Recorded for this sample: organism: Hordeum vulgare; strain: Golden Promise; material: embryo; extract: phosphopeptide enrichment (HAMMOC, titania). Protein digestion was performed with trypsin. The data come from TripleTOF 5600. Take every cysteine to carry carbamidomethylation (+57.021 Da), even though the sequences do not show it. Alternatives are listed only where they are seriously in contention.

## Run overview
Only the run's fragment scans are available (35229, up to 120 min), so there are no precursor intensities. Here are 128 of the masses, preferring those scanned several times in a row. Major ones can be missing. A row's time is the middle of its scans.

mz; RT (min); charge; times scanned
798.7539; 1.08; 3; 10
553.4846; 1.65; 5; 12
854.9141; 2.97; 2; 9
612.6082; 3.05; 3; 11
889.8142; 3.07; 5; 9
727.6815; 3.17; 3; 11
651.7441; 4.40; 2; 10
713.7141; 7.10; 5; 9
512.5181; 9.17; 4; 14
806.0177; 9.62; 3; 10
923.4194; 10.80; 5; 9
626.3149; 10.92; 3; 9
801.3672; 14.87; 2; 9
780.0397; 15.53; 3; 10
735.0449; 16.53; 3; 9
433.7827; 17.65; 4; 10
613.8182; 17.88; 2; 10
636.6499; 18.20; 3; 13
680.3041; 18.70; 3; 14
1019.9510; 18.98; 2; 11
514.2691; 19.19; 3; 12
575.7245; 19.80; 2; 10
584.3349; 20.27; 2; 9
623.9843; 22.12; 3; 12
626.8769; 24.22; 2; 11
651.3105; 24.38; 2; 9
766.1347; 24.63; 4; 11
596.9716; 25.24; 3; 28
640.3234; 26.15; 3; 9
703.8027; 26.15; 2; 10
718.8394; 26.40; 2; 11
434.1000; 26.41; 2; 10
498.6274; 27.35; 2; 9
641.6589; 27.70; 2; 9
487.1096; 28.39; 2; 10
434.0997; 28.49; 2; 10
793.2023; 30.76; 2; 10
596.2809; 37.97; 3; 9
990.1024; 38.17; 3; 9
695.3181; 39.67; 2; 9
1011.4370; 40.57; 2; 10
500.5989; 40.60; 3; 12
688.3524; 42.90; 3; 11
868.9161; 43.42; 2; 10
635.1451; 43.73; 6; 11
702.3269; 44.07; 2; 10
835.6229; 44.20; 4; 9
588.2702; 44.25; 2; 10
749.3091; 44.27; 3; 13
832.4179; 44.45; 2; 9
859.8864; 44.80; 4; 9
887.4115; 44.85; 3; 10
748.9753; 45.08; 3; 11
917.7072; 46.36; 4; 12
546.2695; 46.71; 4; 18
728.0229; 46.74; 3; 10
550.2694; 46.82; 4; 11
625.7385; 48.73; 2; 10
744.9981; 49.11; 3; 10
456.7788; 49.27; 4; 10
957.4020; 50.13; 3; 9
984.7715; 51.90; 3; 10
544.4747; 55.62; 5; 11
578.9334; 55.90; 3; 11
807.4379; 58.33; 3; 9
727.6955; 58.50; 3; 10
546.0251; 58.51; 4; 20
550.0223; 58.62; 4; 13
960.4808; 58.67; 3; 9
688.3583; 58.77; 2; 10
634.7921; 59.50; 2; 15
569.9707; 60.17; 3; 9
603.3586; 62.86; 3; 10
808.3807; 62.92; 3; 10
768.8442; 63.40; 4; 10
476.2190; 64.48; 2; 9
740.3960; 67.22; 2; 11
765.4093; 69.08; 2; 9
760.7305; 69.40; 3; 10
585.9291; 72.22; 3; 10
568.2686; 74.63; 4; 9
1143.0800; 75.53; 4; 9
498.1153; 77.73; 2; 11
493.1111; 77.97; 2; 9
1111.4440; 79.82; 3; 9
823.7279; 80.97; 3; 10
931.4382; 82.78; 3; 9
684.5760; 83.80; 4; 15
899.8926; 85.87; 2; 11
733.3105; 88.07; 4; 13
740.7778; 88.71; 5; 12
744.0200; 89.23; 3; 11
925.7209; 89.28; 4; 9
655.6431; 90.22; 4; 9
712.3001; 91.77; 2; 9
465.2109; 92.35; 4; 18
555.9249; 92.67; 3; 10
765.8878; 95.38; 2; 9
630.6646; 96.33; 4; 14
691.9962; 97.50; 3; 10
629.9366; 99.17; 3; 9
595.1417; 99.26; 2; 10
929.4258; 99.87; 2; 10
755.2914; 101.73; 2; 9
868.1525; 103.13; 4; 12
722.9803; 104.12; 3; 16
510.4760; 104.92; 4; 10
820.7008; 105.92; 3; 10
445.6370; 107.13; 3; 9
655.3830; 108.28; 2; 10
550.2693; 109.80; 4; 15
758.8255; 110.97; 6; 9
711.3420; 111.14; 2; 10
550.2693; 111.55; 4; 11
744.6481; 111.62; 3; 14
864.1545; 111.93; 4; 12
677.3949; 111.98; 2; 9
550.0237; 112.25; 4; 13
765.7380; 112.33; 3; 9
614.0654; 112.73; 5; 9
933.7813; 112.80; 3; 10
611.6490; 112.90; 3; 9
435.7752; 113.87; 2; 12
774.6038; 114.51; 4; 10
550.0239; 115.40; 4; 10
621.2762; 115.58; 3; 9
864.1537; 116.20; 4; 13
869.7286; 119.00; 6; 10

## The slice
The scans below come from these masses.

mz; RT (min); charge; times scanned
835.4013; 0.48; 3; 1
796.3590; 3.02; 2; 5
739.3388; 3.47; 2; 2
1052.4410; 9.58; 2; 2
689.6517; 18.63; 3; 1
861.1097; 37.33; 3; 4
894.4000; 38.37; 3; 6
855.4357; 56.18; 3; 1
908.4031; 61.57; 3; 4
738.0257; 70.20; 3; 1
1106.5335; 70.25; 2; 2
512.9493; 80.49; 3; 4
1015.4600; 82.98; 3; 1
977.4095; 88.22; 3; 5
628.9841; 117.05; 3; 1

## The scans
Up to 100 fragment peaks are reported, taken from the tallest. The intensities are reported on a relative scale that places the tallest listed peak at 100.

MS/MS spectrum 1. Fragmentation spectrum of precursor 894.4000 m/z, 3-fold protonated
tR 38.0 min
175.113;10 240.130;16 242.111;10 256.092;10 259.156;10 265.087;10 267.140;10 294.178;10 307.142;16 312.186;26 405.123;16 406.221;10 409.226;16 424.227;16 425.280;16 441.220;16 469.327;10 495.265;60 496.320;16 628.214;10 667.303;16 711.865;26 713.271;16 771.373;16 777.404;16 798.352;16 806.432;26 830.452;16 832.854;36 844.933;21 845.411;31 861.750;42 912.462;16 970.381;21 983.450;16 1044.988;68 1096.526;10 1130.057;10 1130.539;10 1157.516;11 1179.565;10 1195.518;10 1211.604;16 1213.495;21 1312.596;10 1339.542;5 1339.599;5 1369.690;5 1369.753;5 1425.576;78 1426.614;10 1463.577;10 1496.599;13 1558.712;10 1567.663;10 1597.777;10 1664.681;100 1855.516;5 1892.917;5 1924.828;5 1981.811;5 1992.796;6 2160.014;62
Top hit: GS(+79.97)PTVAPTLLPAAPDGGEGDANGDHER
Probability correct: 85%
Next best: GSPT(+79.97)VAPTLLPAAPDGGEGDANGDHER (prob. 15%)
Labelled peaks, assuming the first:
  441.220 y3
  307.142 y5++
  798.352 y7
  970.381 y9
  1213.495 y12
  1425.576 y14
  713.271 y14++
  1496.599 y15
  1567.663 y16
  1664.681 y17
  832.854 y17++
  1044.988 y21++
  2160.014 y22
  1130.057 y23++
  1312.596 y26++
  405.123 b4-H2O
  424.227 b5-H3PO4
  495.265 b6-H3PO4
  806.432 b9-H3PO4
  1096.526 b11-H2O
  861.750 parent-H3PO4+++
  425.280 internal-PTLL

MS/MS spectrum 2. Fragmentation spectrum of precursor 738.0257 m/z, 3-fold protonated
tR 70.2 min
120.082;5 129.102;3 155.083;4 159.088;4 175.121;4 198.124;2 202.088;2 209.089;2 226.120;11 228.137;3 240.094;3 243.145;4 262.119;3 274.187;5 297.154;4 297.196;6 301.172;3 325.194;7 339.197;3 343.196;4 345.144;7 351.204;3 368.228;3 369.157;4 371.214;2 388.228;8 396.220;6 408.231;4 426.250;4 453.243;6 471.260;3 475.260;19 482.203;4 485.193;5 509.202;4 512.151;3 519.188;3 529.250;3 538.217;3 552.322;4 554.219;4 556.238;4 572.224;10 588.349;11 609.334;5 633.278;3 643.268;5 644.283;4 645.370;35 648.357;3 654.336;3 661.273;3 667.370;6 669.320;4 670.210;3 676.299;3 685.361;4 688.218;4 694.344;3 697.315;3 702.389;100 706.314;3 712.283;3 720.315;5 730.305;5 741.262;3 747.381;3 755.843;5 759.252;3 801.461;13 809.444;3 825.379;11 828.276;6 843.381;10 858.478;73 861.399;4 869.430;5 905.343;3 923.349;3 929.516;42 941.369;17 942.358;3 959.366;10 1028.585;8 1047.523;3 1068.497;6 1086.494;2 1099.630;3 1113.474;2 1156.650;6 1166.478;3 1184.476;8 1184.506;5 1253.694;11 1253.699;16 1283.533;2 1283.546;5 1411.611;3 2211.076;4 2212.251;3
Top hit: S(+79.97)SSTSSAASLPGAVAGVGGISNVR
Probability correct: 25%
Next best: SSS(+79.97)TSSAASLPGAVAGVGGISNVR (prob. 20%); SS(+79.97)STSSAASLPGAVAGVGGISNVR (prob. 20%); SSSTS(+79.97)SAASLPGAVAGVGGISNVR (prob. 15%)
Labelled peaks, assuming the first:
  175.121 y1
  274.187 y2
  388.228 y3
  475.260 y4
  588.349 y5
  645.370 y6
  702.389 y7
  801.461 y8
  858.478 y9
  929.516 y10
  1028.585 y11
  1099.630 y12
  1156.650 y13
  1253.694 y14
  688.218 b7
  759.252 b8
  959.366 b10
  1184.476 b13
  1283.546 b14
  1411.611 b16
  685.361 y7-NH3
  345.144 b4-H3PO4
  670.210 b7-H2O
  661.273 b8-H3PO4
  828.276 b9-H2O
  861.399 b10-H3PO4
  941.369 b10-H2O
  1086.494 b13-H3PO4
  1166.478 b13-H2O
  226.120 internal-PGA
  343.196 internal-AASL
  453.243 internal-PGAVAG

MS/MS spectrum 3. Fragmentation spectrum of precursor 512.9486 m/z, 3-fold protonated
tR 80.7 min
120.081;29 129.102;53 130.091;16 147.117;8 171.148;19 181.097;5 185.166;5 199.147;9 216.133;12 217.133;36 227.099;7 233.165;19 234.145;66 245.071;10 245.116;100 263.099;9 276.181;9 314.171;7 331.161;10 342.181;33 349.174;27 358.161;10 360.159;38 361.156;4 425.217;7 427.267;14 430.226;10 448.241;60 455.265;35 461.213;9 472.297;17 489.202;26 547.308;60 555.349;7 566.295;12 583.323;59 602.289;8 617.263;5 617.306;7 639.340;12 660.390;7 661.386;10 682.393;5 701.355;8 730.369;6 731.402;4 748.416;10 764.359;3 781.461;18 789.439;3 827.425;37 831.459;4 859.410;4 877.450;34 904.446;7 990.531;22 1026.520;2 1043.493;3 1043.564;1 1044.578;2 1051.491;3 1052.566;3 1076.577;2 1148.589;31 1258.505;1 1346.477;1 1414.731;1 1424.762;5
Top hit: LFKPFDELVVDSK
Probability correct: 99%
Labelled peaks:
  234.145 y2
  349.174 y3
  448.241 y4
  547.308 y5
  660.390 y6
  789.439 y7
  1148.589 y10
  748.416 b6
  877.450 b7
  990.531 b8
  129.102 y1-H2O
  216.133 y2-H2O
  331.161 y3-H2O
  430.226 y4-H2O
  233.165 a2
  314.171 internal-VVD
  358.161 internal-DEL
  360.159 internal-PFD
  489.202 internal-PFDE
  701.355 internal-PFDELV
  120.081 F immonium

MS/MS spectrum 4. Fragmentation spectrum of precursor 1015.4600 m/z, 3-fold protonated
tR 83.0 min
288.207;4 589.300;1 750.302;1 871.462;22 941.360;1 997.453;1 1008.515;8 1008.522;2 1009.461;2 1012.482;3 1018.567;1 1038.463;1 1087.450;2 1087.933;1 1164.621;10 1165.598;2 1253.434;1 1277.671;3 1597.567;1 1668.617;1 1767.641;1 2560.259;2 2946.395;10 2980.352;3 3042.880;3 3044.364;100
Top hit: (+42.01)-M(+15.99)QS(+79.97)PSHYQSSYYAVLGVHPGASAAEIR
Probability correct: 75%
Next best: (+42.01)-M(+15.99)QSPS(+79.97)HYQSSYYAVLGVHPGASAAEIR (prob. 5%)
Labelled peaks, assuming the first:
  288.207 y2
  871.462 y9
  1008.522 y10
  1164.621 y12
  1277.671 y13
  2560.259 y24
  1597.567 b12
  1668.617 b13
  1767.641 b14
  1087.450 b18++
  1253.434 b10-H2O
  750.302 b12-H3PO4++
  1038.463 b18-H3PO4++
  1009.461 parent-H2O+++
  3044.364 parent

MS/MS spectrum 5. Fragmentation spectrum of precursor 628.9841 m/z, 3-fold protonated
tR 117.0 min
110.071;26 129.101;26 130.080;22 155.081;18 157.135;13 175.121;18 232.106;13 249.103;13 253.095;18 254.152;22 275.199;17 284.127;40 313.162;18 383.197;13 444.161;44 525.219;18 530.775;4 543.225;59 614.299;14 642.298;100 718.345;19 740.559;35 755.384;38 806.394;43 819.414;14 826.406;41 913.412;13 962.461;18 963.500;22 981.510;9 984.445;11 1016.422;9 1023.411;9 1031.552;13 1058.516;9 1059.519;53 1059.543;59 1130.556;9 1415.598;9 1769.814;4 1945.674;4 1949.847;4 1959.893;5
Top hit: PGECVVIAPGVSDEEAKK
Probability correct: 99%
Labelled peaks:
  806.394 y7
  962.461 y9
  1059.543 y10
  1130.556 y11
  155.081 b2
  284.127 b3
  444.161 b4
  543.225 b5
  642.298 b6
  755.384 b7
  826.406 b8
  525.219 b5-H2O
  614.299 a6
  254.152 internal-PGV

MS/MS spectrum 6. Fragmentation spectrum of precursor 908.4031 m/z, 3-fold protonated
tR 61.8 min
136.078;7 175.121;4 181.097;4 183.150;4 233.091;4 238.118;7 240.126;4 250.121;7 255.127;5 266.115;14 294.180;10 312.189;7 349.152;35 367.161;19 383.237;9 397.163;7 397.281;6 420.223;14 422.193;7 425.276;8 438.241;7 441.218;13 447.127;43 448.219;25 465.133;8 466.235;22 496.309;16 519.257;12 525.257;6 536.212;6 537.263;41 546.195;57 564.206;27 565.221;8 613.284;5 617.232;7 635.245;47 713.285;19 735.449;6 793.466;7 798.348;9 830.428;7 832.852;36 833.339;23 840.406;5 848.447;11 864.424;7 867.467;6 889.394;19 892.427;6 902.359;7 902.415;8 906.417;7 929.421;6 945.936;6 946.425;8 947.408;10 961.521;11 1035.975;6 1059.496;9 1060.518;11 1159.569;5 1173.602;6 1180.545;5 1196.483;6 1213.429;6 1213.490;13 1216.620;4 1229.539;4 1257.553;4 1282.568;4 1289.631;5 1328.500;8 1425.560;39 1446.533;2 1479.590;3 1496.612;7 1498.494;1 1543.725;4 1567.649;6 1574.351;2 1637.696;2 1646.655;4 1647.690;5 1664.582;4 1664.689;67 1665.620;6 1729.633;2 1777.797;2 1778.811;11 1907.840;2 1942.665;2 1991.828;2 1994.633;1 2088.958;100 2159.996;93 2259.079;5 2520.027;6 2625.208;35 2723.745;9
Compared with scan 1, the neutral mass is about 42.01 Da heavier. Recurring here: scan 1's y12, y14, y14++, y15, y16, y17, y17++ and y22.
Top hit: (+42.01)-GS(+79.97)PTVAPTLLPAAPDGGEGDANGDHER
Probability correct: 99%
Labelled peaks:
  175.121 y1
  441.218 y3
  798.348 y7
  1213.490 y12
  1328.500 y13
  1425.560 y14
  713.285 y14++
  1496.612 y15
  1567.649 y16
  1664.689 y17
  832.852 y17++
  1777.797 y18
  889.394 y18++
  945.936 y19++
  2088.958 y21
  2159.996 y22
  2259.079 y23
  1180.545 y24++
  465.133 b4
  564.206 b5
  635.245 b6
  833.339 b8
  946.425 b9
  1059.496 b10
  1479.590 y15-NH3
  1646.655 y17-H2O
  1647.690 y17-NH3
  1035.975 y21-H2O++
  266.115 b3-H3PO4
  367.161 b4-H3PO4
  447.127 b4-H2O
  466.235 b5-H3PO4
  546.195 b5-H2O
  537.263 b6-H3PO4
  617.232 b6-H2O
  848.447 b9-H3PO4
  961.521 b10-H3PO4
  1907.840 b20-H2O
  536.212 a5
  902.415 parent-H2O+++
  294.180 internal-PTL-H2O
  312.189 internal-PTL
  425.276 internal-PTLL

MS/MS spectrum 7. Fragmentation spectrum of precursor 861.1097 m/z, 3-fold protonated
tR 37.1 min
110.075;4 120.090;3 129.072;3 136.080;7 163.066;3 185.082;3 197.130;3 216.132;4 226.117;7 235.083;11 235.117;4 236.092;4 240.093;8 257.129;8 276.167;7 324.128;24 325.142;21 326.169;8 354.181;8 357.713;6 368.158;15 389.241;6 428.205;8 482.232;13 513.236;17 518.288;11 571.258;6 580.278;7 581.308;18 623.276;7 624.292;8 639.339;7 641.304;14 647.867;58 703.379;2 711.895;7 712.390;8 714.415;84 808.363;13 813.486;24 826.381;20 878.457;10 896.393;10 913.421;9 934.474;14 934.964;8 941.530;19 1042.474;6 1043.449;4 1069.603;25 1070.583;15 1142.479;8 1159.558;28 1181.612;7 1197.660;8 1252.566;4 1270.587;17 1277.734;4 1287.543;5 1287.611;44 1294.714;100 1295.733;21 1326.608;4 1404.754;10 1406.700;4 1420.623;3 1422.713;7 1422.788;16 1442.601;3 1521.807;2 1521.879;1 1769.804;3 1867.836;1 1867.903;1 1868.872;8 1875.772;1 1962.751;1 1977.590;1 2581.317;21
Top hit: QQQQQGQSFVQPQQQVPVEITR
Probability correct: 99%
Labelled peaks:
  276.167 y2
  518.288 y4
  714.415 y6
  357.713 y6++
  813.486 y7
  941.530 y8
  1069.603 y9
  1197.660 y10
  1294.714 y11
  647.867 y11++
  1422.788 y12
  711.895 y12++
  878.457 y15++
  257.129 b2
  513.236 b4
  641.304 b5
  826.381 b7
  913.421 b8
  1159.558 b10
  1287.611 b11
  1867.903 b16
  639.339 y11-NH3++
  1404.754 y12-H2O
  703.379 y12-NH3++
  240.093 b2-NH3
  368.158 b3-NH3
  808.363 b7-H2O
  896.393 b8-NH3
  1042.474 b9-H2O
  1043.449 b9-NH3
  1270.587 b11-NH3
  2581.317 parent
  197.130 internal-VP
  326.169 internal-PVE
  354.181 internal-QPQ
  581.308 internal-PQQQV

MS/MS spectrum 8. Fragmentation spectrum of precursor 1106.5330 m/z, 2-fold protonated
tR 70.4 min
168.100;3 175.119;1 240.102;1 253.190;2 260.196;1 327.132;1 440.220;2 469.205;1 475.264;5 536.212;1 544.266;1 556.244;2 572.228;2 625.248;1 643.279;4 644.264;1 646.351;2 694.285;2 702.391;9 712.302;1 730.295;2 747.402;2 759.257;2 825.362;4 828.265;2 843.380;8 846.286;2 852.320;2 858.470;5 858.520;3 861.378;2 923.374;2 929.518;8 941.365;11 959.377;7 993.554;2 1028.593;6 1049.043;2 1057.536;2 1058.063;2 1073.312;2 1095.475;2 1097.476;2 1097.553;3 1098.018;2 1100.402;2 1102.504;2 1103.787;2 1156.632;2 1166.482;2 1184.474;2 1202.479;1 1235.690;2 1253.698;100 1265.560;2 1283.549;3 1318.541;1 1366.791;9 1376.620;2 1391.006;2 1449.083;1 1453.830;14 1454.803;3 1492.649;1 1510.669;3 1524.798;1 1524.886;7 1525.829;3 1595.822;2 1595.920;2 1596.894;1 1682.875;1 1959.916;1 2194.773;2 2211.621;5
Top hit: SSSTSS(+79.97)AASLPGAVAGVGGISNVR
Probability correct: 25%
Next best: SSSTS(+79.97)SAASLPGAVAGVGGISNVR (prob. 20%); S(+79.97)SSTSSAASLPGAVAGVGGISNVR (prob. 15%); SSST(+79.97)SSAASLPGAVAGVGGISNVR (prob. 10%)
Labelled peaks, assuming the first:
  175.119 y1
  475.264 y4
  702.391 y7
  858.470 y9
  929.518 y10
  1028.593 y11
  1156.632 y13
  1253.698 y14
  1366.791 y15
  1453.830 y16
  759.257 b8
  846.286 b9
  959.377 b10
  1184.474 b13
  1283.549 b14
  1510.669 b17
  1235.690 y14-H2O
  828.265 b9-H2O
  861.378 b10-H3PO4
  941.365 b10-H2O
  1166.482 b13-H2O
  1265.560 b14-H2O
  1492.649 b17-H2O
  1057.536 parent-H3PO4++
  1098.018 parent-NH3++

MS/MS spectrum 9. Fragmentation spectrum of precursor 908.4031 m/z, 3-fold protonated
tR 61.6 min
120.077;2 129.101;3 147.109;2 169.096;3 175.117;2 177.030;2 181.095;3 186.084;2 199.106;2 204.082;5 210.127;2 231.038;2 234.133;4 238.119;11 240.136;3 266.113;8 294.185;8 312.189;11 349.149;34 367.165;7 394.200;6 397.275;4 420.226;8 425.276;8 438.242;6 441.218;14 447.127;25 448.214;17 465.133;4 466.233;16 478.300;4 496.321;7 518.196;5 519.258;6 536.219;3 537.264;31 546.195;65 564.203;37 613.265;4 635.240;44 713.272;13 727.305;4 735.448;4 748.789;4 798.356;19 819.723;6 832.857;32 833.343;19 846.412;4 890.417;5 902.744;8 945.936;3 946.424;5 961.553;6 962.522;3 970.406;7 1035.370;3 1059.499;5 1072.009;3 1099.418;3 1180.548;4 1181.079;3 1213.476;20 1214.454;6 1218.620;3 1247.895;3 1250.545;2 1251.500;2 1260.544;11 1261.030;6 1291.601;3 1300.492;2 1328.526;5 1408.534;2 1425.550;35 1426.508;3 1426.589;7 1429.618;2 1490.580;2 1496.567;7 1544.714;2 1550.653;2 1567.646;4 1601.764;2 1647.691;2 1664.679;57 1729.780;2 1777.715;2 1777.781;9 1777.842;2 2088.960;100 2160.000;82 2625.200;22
Same precursor as scan 6 and at about the same time. The peaks in common include that scan's y16, y17, y17++, y18, y19++, y21, y22 and y24++.
Top hit: (+42.01)-GS(+79.97)PTVAPTLLPAAPDGGEGDANGDHER
Probability correct: 99%
Labelled peaks:
  175.117 y1
  441.218 y3
  613.265 y5
  727.305 y6
  798.356 y7
  970.406 y9
  1099.418 y10
  1213.476 y12
  1328.526 y13
  1425.550 y14
  713.272 y14++
  1496.567 y15
  748.789 y15++
  1567.646 y16
  1664.679 y17
  832.857 y17++
  1777.781 y18
  945.936 y19++
  2088.960 y21
  2160.000 y22
  1180.548 y24++
  819.723 y25+++
  465.133 b4
  564.203 b5
  635.240 b6
  833.343 b8
  946.424 b9
  1059.499 b10
  1408.534 y14-NH3
  1647.691 y17-NH3
  1072.009 y22-NH3++
  266.113 b3-H3PO4
  367.165 b4-H3PO4
  447.127 b4-H2O
  466.233 b5-H3PO4
  546.195 b5-H2O
  537.264 b6-H3PO4
  961.553 b10-H3PO4
  902.744 parent-NH3+++
  169.096 internal-AP
  181.095 internal-PT-H2O
  199.106 internal-PT
  312.189 internal-PTL
  425.276 internal-PTLL

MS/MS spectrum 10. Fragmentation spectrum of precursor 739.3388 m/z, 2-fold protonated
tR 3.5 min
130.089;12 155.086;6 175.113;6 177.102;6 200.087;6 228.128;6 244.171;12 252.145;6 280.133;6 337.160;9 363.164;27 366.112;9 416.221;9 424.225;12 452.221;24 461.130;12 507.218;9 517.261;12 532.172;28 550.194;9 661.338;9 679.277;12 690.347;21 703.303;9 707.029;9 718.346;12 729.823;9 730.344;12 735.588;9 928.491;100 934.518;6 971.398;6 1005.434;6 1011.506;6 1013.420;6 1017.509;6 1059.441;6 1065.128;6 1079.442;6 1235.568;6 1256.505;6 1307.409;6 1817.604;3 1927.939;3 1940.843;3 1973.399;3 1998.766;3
Top hit: (+42.01)-AS(+79.97)PTAPLGGSTPSGR
Probability correct: 80%
Next best: (+42.01)-ASPT(+79.97)APLGGSTPSGR (prob. 10%)
Labelled peaks, assuming the first:
  416.221 y4
  661.338 y7
  718.346 y8
  928.491 y10
  550.194 b5
  280.133 b3-H3PO4
  452.221 b5-H3PO4
  532.172 b5-H2O
  690.347 parent-H3PO4++
  730.344 parent-H2O++

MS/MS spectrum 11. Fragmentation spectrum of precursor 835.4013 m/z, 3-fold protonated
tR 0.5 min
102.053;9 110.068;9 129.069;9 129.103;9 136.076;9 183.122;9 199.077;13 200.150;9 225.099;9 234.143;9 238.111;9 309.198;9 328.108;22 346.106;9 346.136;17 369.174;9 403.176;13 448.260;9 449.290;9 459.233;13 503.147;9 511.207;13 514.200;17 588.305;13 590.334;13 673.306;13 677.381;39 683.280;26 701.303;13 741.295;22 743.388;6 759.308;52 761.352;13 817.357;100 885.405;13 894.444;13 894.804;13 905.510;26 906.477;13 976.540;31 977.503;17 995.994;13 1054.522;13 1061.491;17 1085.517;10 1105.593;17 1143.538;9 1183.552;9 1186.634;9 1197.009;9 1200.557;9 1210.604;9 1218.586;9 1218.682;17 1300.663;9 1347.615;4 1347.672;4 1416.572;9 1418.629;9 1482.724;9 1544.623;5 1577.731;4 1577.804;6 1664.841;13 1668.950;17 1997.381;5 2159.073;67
Top hit: (+42.01)-SSEPAPASASTEELEADLSAATISK
Probability correct: 90%
Labelled peaks:
  234.143 y2
  677.381 y7
  905.510 y9
  976.540 y10
  1105.593 y11
  1218.682 y12
  1577.804 y15
  1664.841 y16
  995.994 y20++
  2159.073 y22
  129.103 y1-H2O
  199.077 b2-H2O
  328.108 b3-H2O
  102.053 a1

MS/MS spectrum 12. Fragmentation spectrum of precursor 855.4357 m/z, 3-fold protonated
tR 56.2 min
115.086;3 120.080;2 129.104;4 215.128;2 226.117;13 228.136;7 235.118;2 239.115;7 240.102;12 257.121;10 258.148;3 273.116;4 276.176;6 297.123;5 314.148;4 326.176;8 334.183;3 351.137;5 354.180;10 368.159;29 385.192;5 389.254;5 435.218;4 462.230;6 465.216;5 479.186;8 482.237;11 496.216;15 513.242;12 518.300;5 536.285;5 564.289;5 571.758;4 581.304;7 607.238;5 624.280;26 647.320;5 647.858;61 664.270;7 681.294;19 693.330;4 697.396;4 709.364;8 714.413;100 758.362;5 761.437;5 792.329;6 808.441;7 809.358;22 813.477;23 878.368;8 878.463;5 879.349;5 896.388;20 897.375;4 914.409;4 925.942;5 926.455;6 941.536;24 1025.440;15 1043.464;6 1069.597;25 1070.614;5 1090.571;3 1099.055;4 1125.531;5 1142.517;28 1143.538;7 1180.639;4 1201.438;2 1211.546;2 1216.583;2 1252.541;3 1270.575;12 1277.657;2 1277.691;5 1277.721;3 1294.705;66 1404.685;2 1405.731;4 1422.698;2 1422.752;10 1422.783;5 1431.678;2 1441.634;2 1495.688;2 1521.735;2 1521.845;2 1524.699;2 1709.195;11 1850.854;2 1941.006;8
Compared with scan 7, the neutral mass is about 17.02 Da lighter. Recurring here: that scan's y6, y7, y8, y9, y11, y11++, y12 and y15++. Shifted by that mass: scan 7's b2 to 240.102, b4 to 496.216, b5 to 624.280, b7 to 809.358, b8 to 896.388.
Top hit: (-17.03)-QQQQQGQSFVQPQQQVPVEITR
Probability correct: 99%
Labelled peaks:
  389.254 y3
  518.300 y4
  714.413 y6
  813.477 y7
  941.536 y8
  1069.597 y9
  1294.705 y11
  647.858 y11++
  1422.783 y12
  1521.845 y13
  761.437 y13++
  878.463 y15++
  1941.006 y17
  1099.055 y19++
  240.102 b2
  368.159 b3
  496.216 b4
  624.280 b5
  681.294 b6
  809.358 b7
  896.388 b8
  1043.464 b9
  1142.517 b10
  1270.575 b11
  1495.688 b13
  1850.854 b16
  697.396 y6-NH3
  1180.639 y10-NH3
  1277.691 y11-NH3
  1405.731 y12-NH3
  1090.571 y19-NH3++
  351.137 b3-NH3
  479.186 b4-NH3
  607.238 b5-NH3
  664.270 b6-NH3
  792.329 b7-NH3
  878.368 b8-H2O
  879.349 b8-NH3
  1025.440 b9-H2O
  226.117 internal-QP
  228.136 internal-VQ
  482.237 internal-QPQQ
  513.242 internal-QQQQ
  581.304 internal-PQQQV
  120.080 F immonium

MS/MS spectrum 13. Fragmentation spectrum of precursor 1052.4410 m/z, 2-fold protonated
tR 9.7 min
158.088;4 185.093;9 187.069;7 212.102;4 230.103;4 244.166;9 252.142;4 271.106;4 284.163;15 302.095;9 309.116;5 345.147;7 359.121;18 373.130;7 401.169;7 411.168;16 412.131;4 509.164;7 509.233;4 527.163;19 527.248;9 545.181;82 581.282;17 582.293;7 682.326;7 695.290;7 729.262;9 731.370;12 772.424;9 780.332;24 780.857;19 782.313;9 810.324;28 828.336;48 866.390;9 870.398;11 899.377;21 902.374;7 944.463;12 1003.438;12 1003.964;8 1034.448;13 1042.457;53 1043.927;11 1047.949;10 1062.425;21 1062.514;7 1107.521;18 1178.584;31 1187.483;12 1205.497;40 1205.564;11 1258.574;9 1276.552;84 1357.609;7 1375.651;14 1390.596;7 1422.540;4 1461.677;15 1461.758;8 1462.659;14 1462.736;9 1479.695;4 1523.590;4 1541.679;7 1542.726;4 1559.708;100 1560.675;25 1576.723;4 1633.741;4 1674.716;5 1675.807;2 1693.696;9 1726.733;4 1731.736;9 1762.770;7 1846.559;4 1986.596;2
Top hit: GEDAGDPSVAYGDSTTGIS(+79.97)PK
Probability correct: 98%
Labelled peaks:
  244.166 y2
  411.168 y3
  682.326 y6
  870.398 y8
  1042.457 y10
  1205.497 y11
  1276.552 y12
  1462.659 y14
  1559.708 y15
  1674.716 y16
  1731.736 y17
  866.390 y17++
  187.069 b2
  302.095 b3
  373.130 b4
  545.181 b6
  729.262 b8
  828.336 b9
  899.377 b10
  1062.425 b11
  1422.540 b15
  1523.590 b16
  1693.696 b18
  772.424 y8-H3PO4
  944.463 y10-H3PO4
  1107.521 y11-H3PO4
  1187.483 y11-H2O
  1178.584 y12-H3PO4
  1357.609 y13-H2O
  1541.679 y15-H2O
  731.370 y15-H3PO4++
  1576.723 y16-H3PO4
  1633.741 y17-H3PO4
  527.163 b6-H2O
  810.324 b9-H2O
  1762.770 b19-H3PO4
  1003.438 parent-H3PO4++
  1043.927 parent-NH3++
  185.093 internal-PS
  359.121 internal-DAGD

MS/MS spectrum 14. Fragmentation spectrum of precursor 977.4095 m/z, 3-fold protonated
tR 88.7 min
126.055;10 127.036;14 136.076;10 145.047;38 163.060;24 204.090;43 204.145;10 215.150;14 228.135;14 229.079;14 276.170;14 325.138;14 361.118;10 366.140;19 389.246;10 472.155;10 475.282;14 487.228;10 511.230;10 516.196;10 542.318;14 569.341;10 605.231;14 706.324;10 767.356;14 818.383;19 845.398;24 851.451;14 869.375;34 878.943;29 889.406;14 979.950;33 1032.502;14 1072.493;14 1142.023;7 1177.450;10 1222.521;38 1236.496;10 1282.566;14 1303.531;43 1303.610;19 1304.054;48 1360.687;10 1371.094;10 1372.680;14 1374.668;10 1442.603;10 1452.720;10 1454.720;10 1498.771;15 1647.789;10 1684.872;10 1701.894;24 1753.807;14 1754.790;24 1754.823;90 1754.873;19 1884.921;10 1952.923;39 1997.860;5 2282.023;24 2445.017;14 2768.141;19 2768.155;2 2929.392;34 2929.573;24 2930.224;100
Top hit: unknown

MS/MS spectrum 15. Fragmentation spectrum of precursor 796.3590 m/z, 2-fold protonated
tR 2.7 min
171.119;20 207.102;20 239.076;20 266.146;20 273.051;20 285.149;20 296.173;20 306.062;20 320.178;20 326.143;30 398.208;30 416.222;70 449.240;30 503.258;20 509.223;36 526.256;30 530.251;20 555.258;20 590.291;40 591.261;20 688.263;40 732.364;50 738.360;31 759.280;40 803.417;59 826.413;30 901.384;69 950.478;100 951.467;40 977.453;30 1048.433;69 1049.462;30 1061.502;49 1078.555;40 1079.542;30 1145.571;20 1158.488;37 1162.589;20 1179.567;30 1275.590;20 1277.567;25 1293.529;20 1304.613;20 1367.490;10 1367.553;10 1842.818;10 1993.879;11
Top hit: SLNTQFAAASST(+79.97)ASR
Probability correct: 55%
Next best: SLNTQFAAASS(+79.97)TASR (prob. 40%)
Labelled peaks, assuming the first:
  688.263 y6
  901.384 y9
  1048.433 y10
  1277.567 y12
  416.222 b4
  503.258 y5-H3PO4
  590.291 y6-H3PO4
  732.364 y8-H3PO4
  803.417 y9-H3PO4
  950.478 y10-H3PO4
  1078.555 y11-H3PO4
  1158.488 y11-H2O
  1179.567 y12-H3PO4
  398.208 b4-H2O
  526.256 b5-H2O
  1061.502 b11-NH3

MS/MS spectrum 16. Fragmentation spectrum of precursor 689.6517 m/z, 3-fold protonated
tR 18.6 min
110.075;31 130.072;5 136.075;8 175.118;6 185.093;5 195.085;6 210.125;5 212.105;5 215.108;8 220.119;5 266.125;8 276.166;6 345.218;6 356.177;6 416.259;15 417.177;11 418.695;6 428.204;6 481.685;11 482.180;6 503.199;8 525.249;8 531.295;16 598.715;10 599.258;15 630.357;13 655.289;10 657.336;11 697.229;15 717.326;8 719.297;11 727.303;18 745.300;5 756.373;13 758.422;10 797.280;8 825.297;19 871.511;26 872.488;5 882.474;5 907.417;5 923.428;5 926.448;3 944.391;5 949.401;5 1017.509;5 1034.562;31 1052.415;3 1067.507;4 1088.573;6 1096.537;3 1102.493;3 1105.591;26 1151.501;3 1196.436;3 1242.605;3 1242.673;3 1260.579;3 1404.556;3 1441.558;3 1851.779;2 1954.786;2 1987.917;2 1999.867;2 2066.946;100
Top hit: S(+79.97)RSNGDQHAYLQVDALGR
Probability correct: 60%
Next best: SRS(+79.97)NGDQHAYLQVDALGR (prob. 40%)
Labelled peaks, assuming the first:
  175.118 y1
  345.218 y3
  416.259 y4
  531.295 y5
  630.357 y6
  758.422 y7
  871.511 y8
  1034.562 y9
  1105.591 y10
  1242.673 y11
  697.229 b6
  825.297 b7
  481.685 b8++
  1196.436 b10
  719.297 b12++
  1088.573 y10-NH3
  599.258 b6-H3PO4
  727.303 b7-H3PO4
  2066.946 parent
  266.125 internal-QH
  136.075 Y immonium

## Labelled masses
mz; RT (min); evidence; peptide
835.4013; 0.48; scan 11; (+42.01)-SSEPAPASASTEELEADLSAATISK
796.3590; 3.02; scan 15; SLNTQFAAASST(+79.97)ASR (site uncertain)
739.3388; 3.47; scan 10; (+42.01)-AS(+79.97)PTAPLGGSTPSGR (site uncertain)
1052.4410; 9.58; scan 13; GEDAGDPSVAYGDSTTGIS(+79.97)PK
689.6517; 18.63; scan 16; S(+79.97)RSNGDQHAYLQVDALGR (site uncertain)
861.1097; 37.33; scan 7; QQQQQGQSFVQPQQQVPVEITR
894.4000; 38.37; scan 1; GS(+79.97)PTVAPTLLPAAPDGGEGDANGDHER (site uncertain)
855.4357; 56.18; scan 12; (-17.03)-QQQQQGQSFVQPQQQVPVEITR
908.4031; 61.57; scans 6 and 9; (+42.01)-GS(+79.97)PTVAPTLLPAAPDGGEGDANGDHER
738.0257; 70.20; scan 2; S(+79.97)SSTSSAASLPGAVAGVGGISNVR (only a guess)
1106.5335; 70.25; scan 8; SSSTSS(+79.97)AASLPGAVAGVGGISNVR (only a guess)
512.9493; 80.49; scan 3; LFKPFDELVVDSK
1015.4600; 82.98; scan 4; (+42.01)-M(+15.99)QS(+79.97)PSHYQSSYYAVLGVHPGASAAEIR (uncertain)
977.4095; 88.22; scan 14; not assigned
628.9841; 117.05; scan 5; PGECVVIAPGVSDEEAKK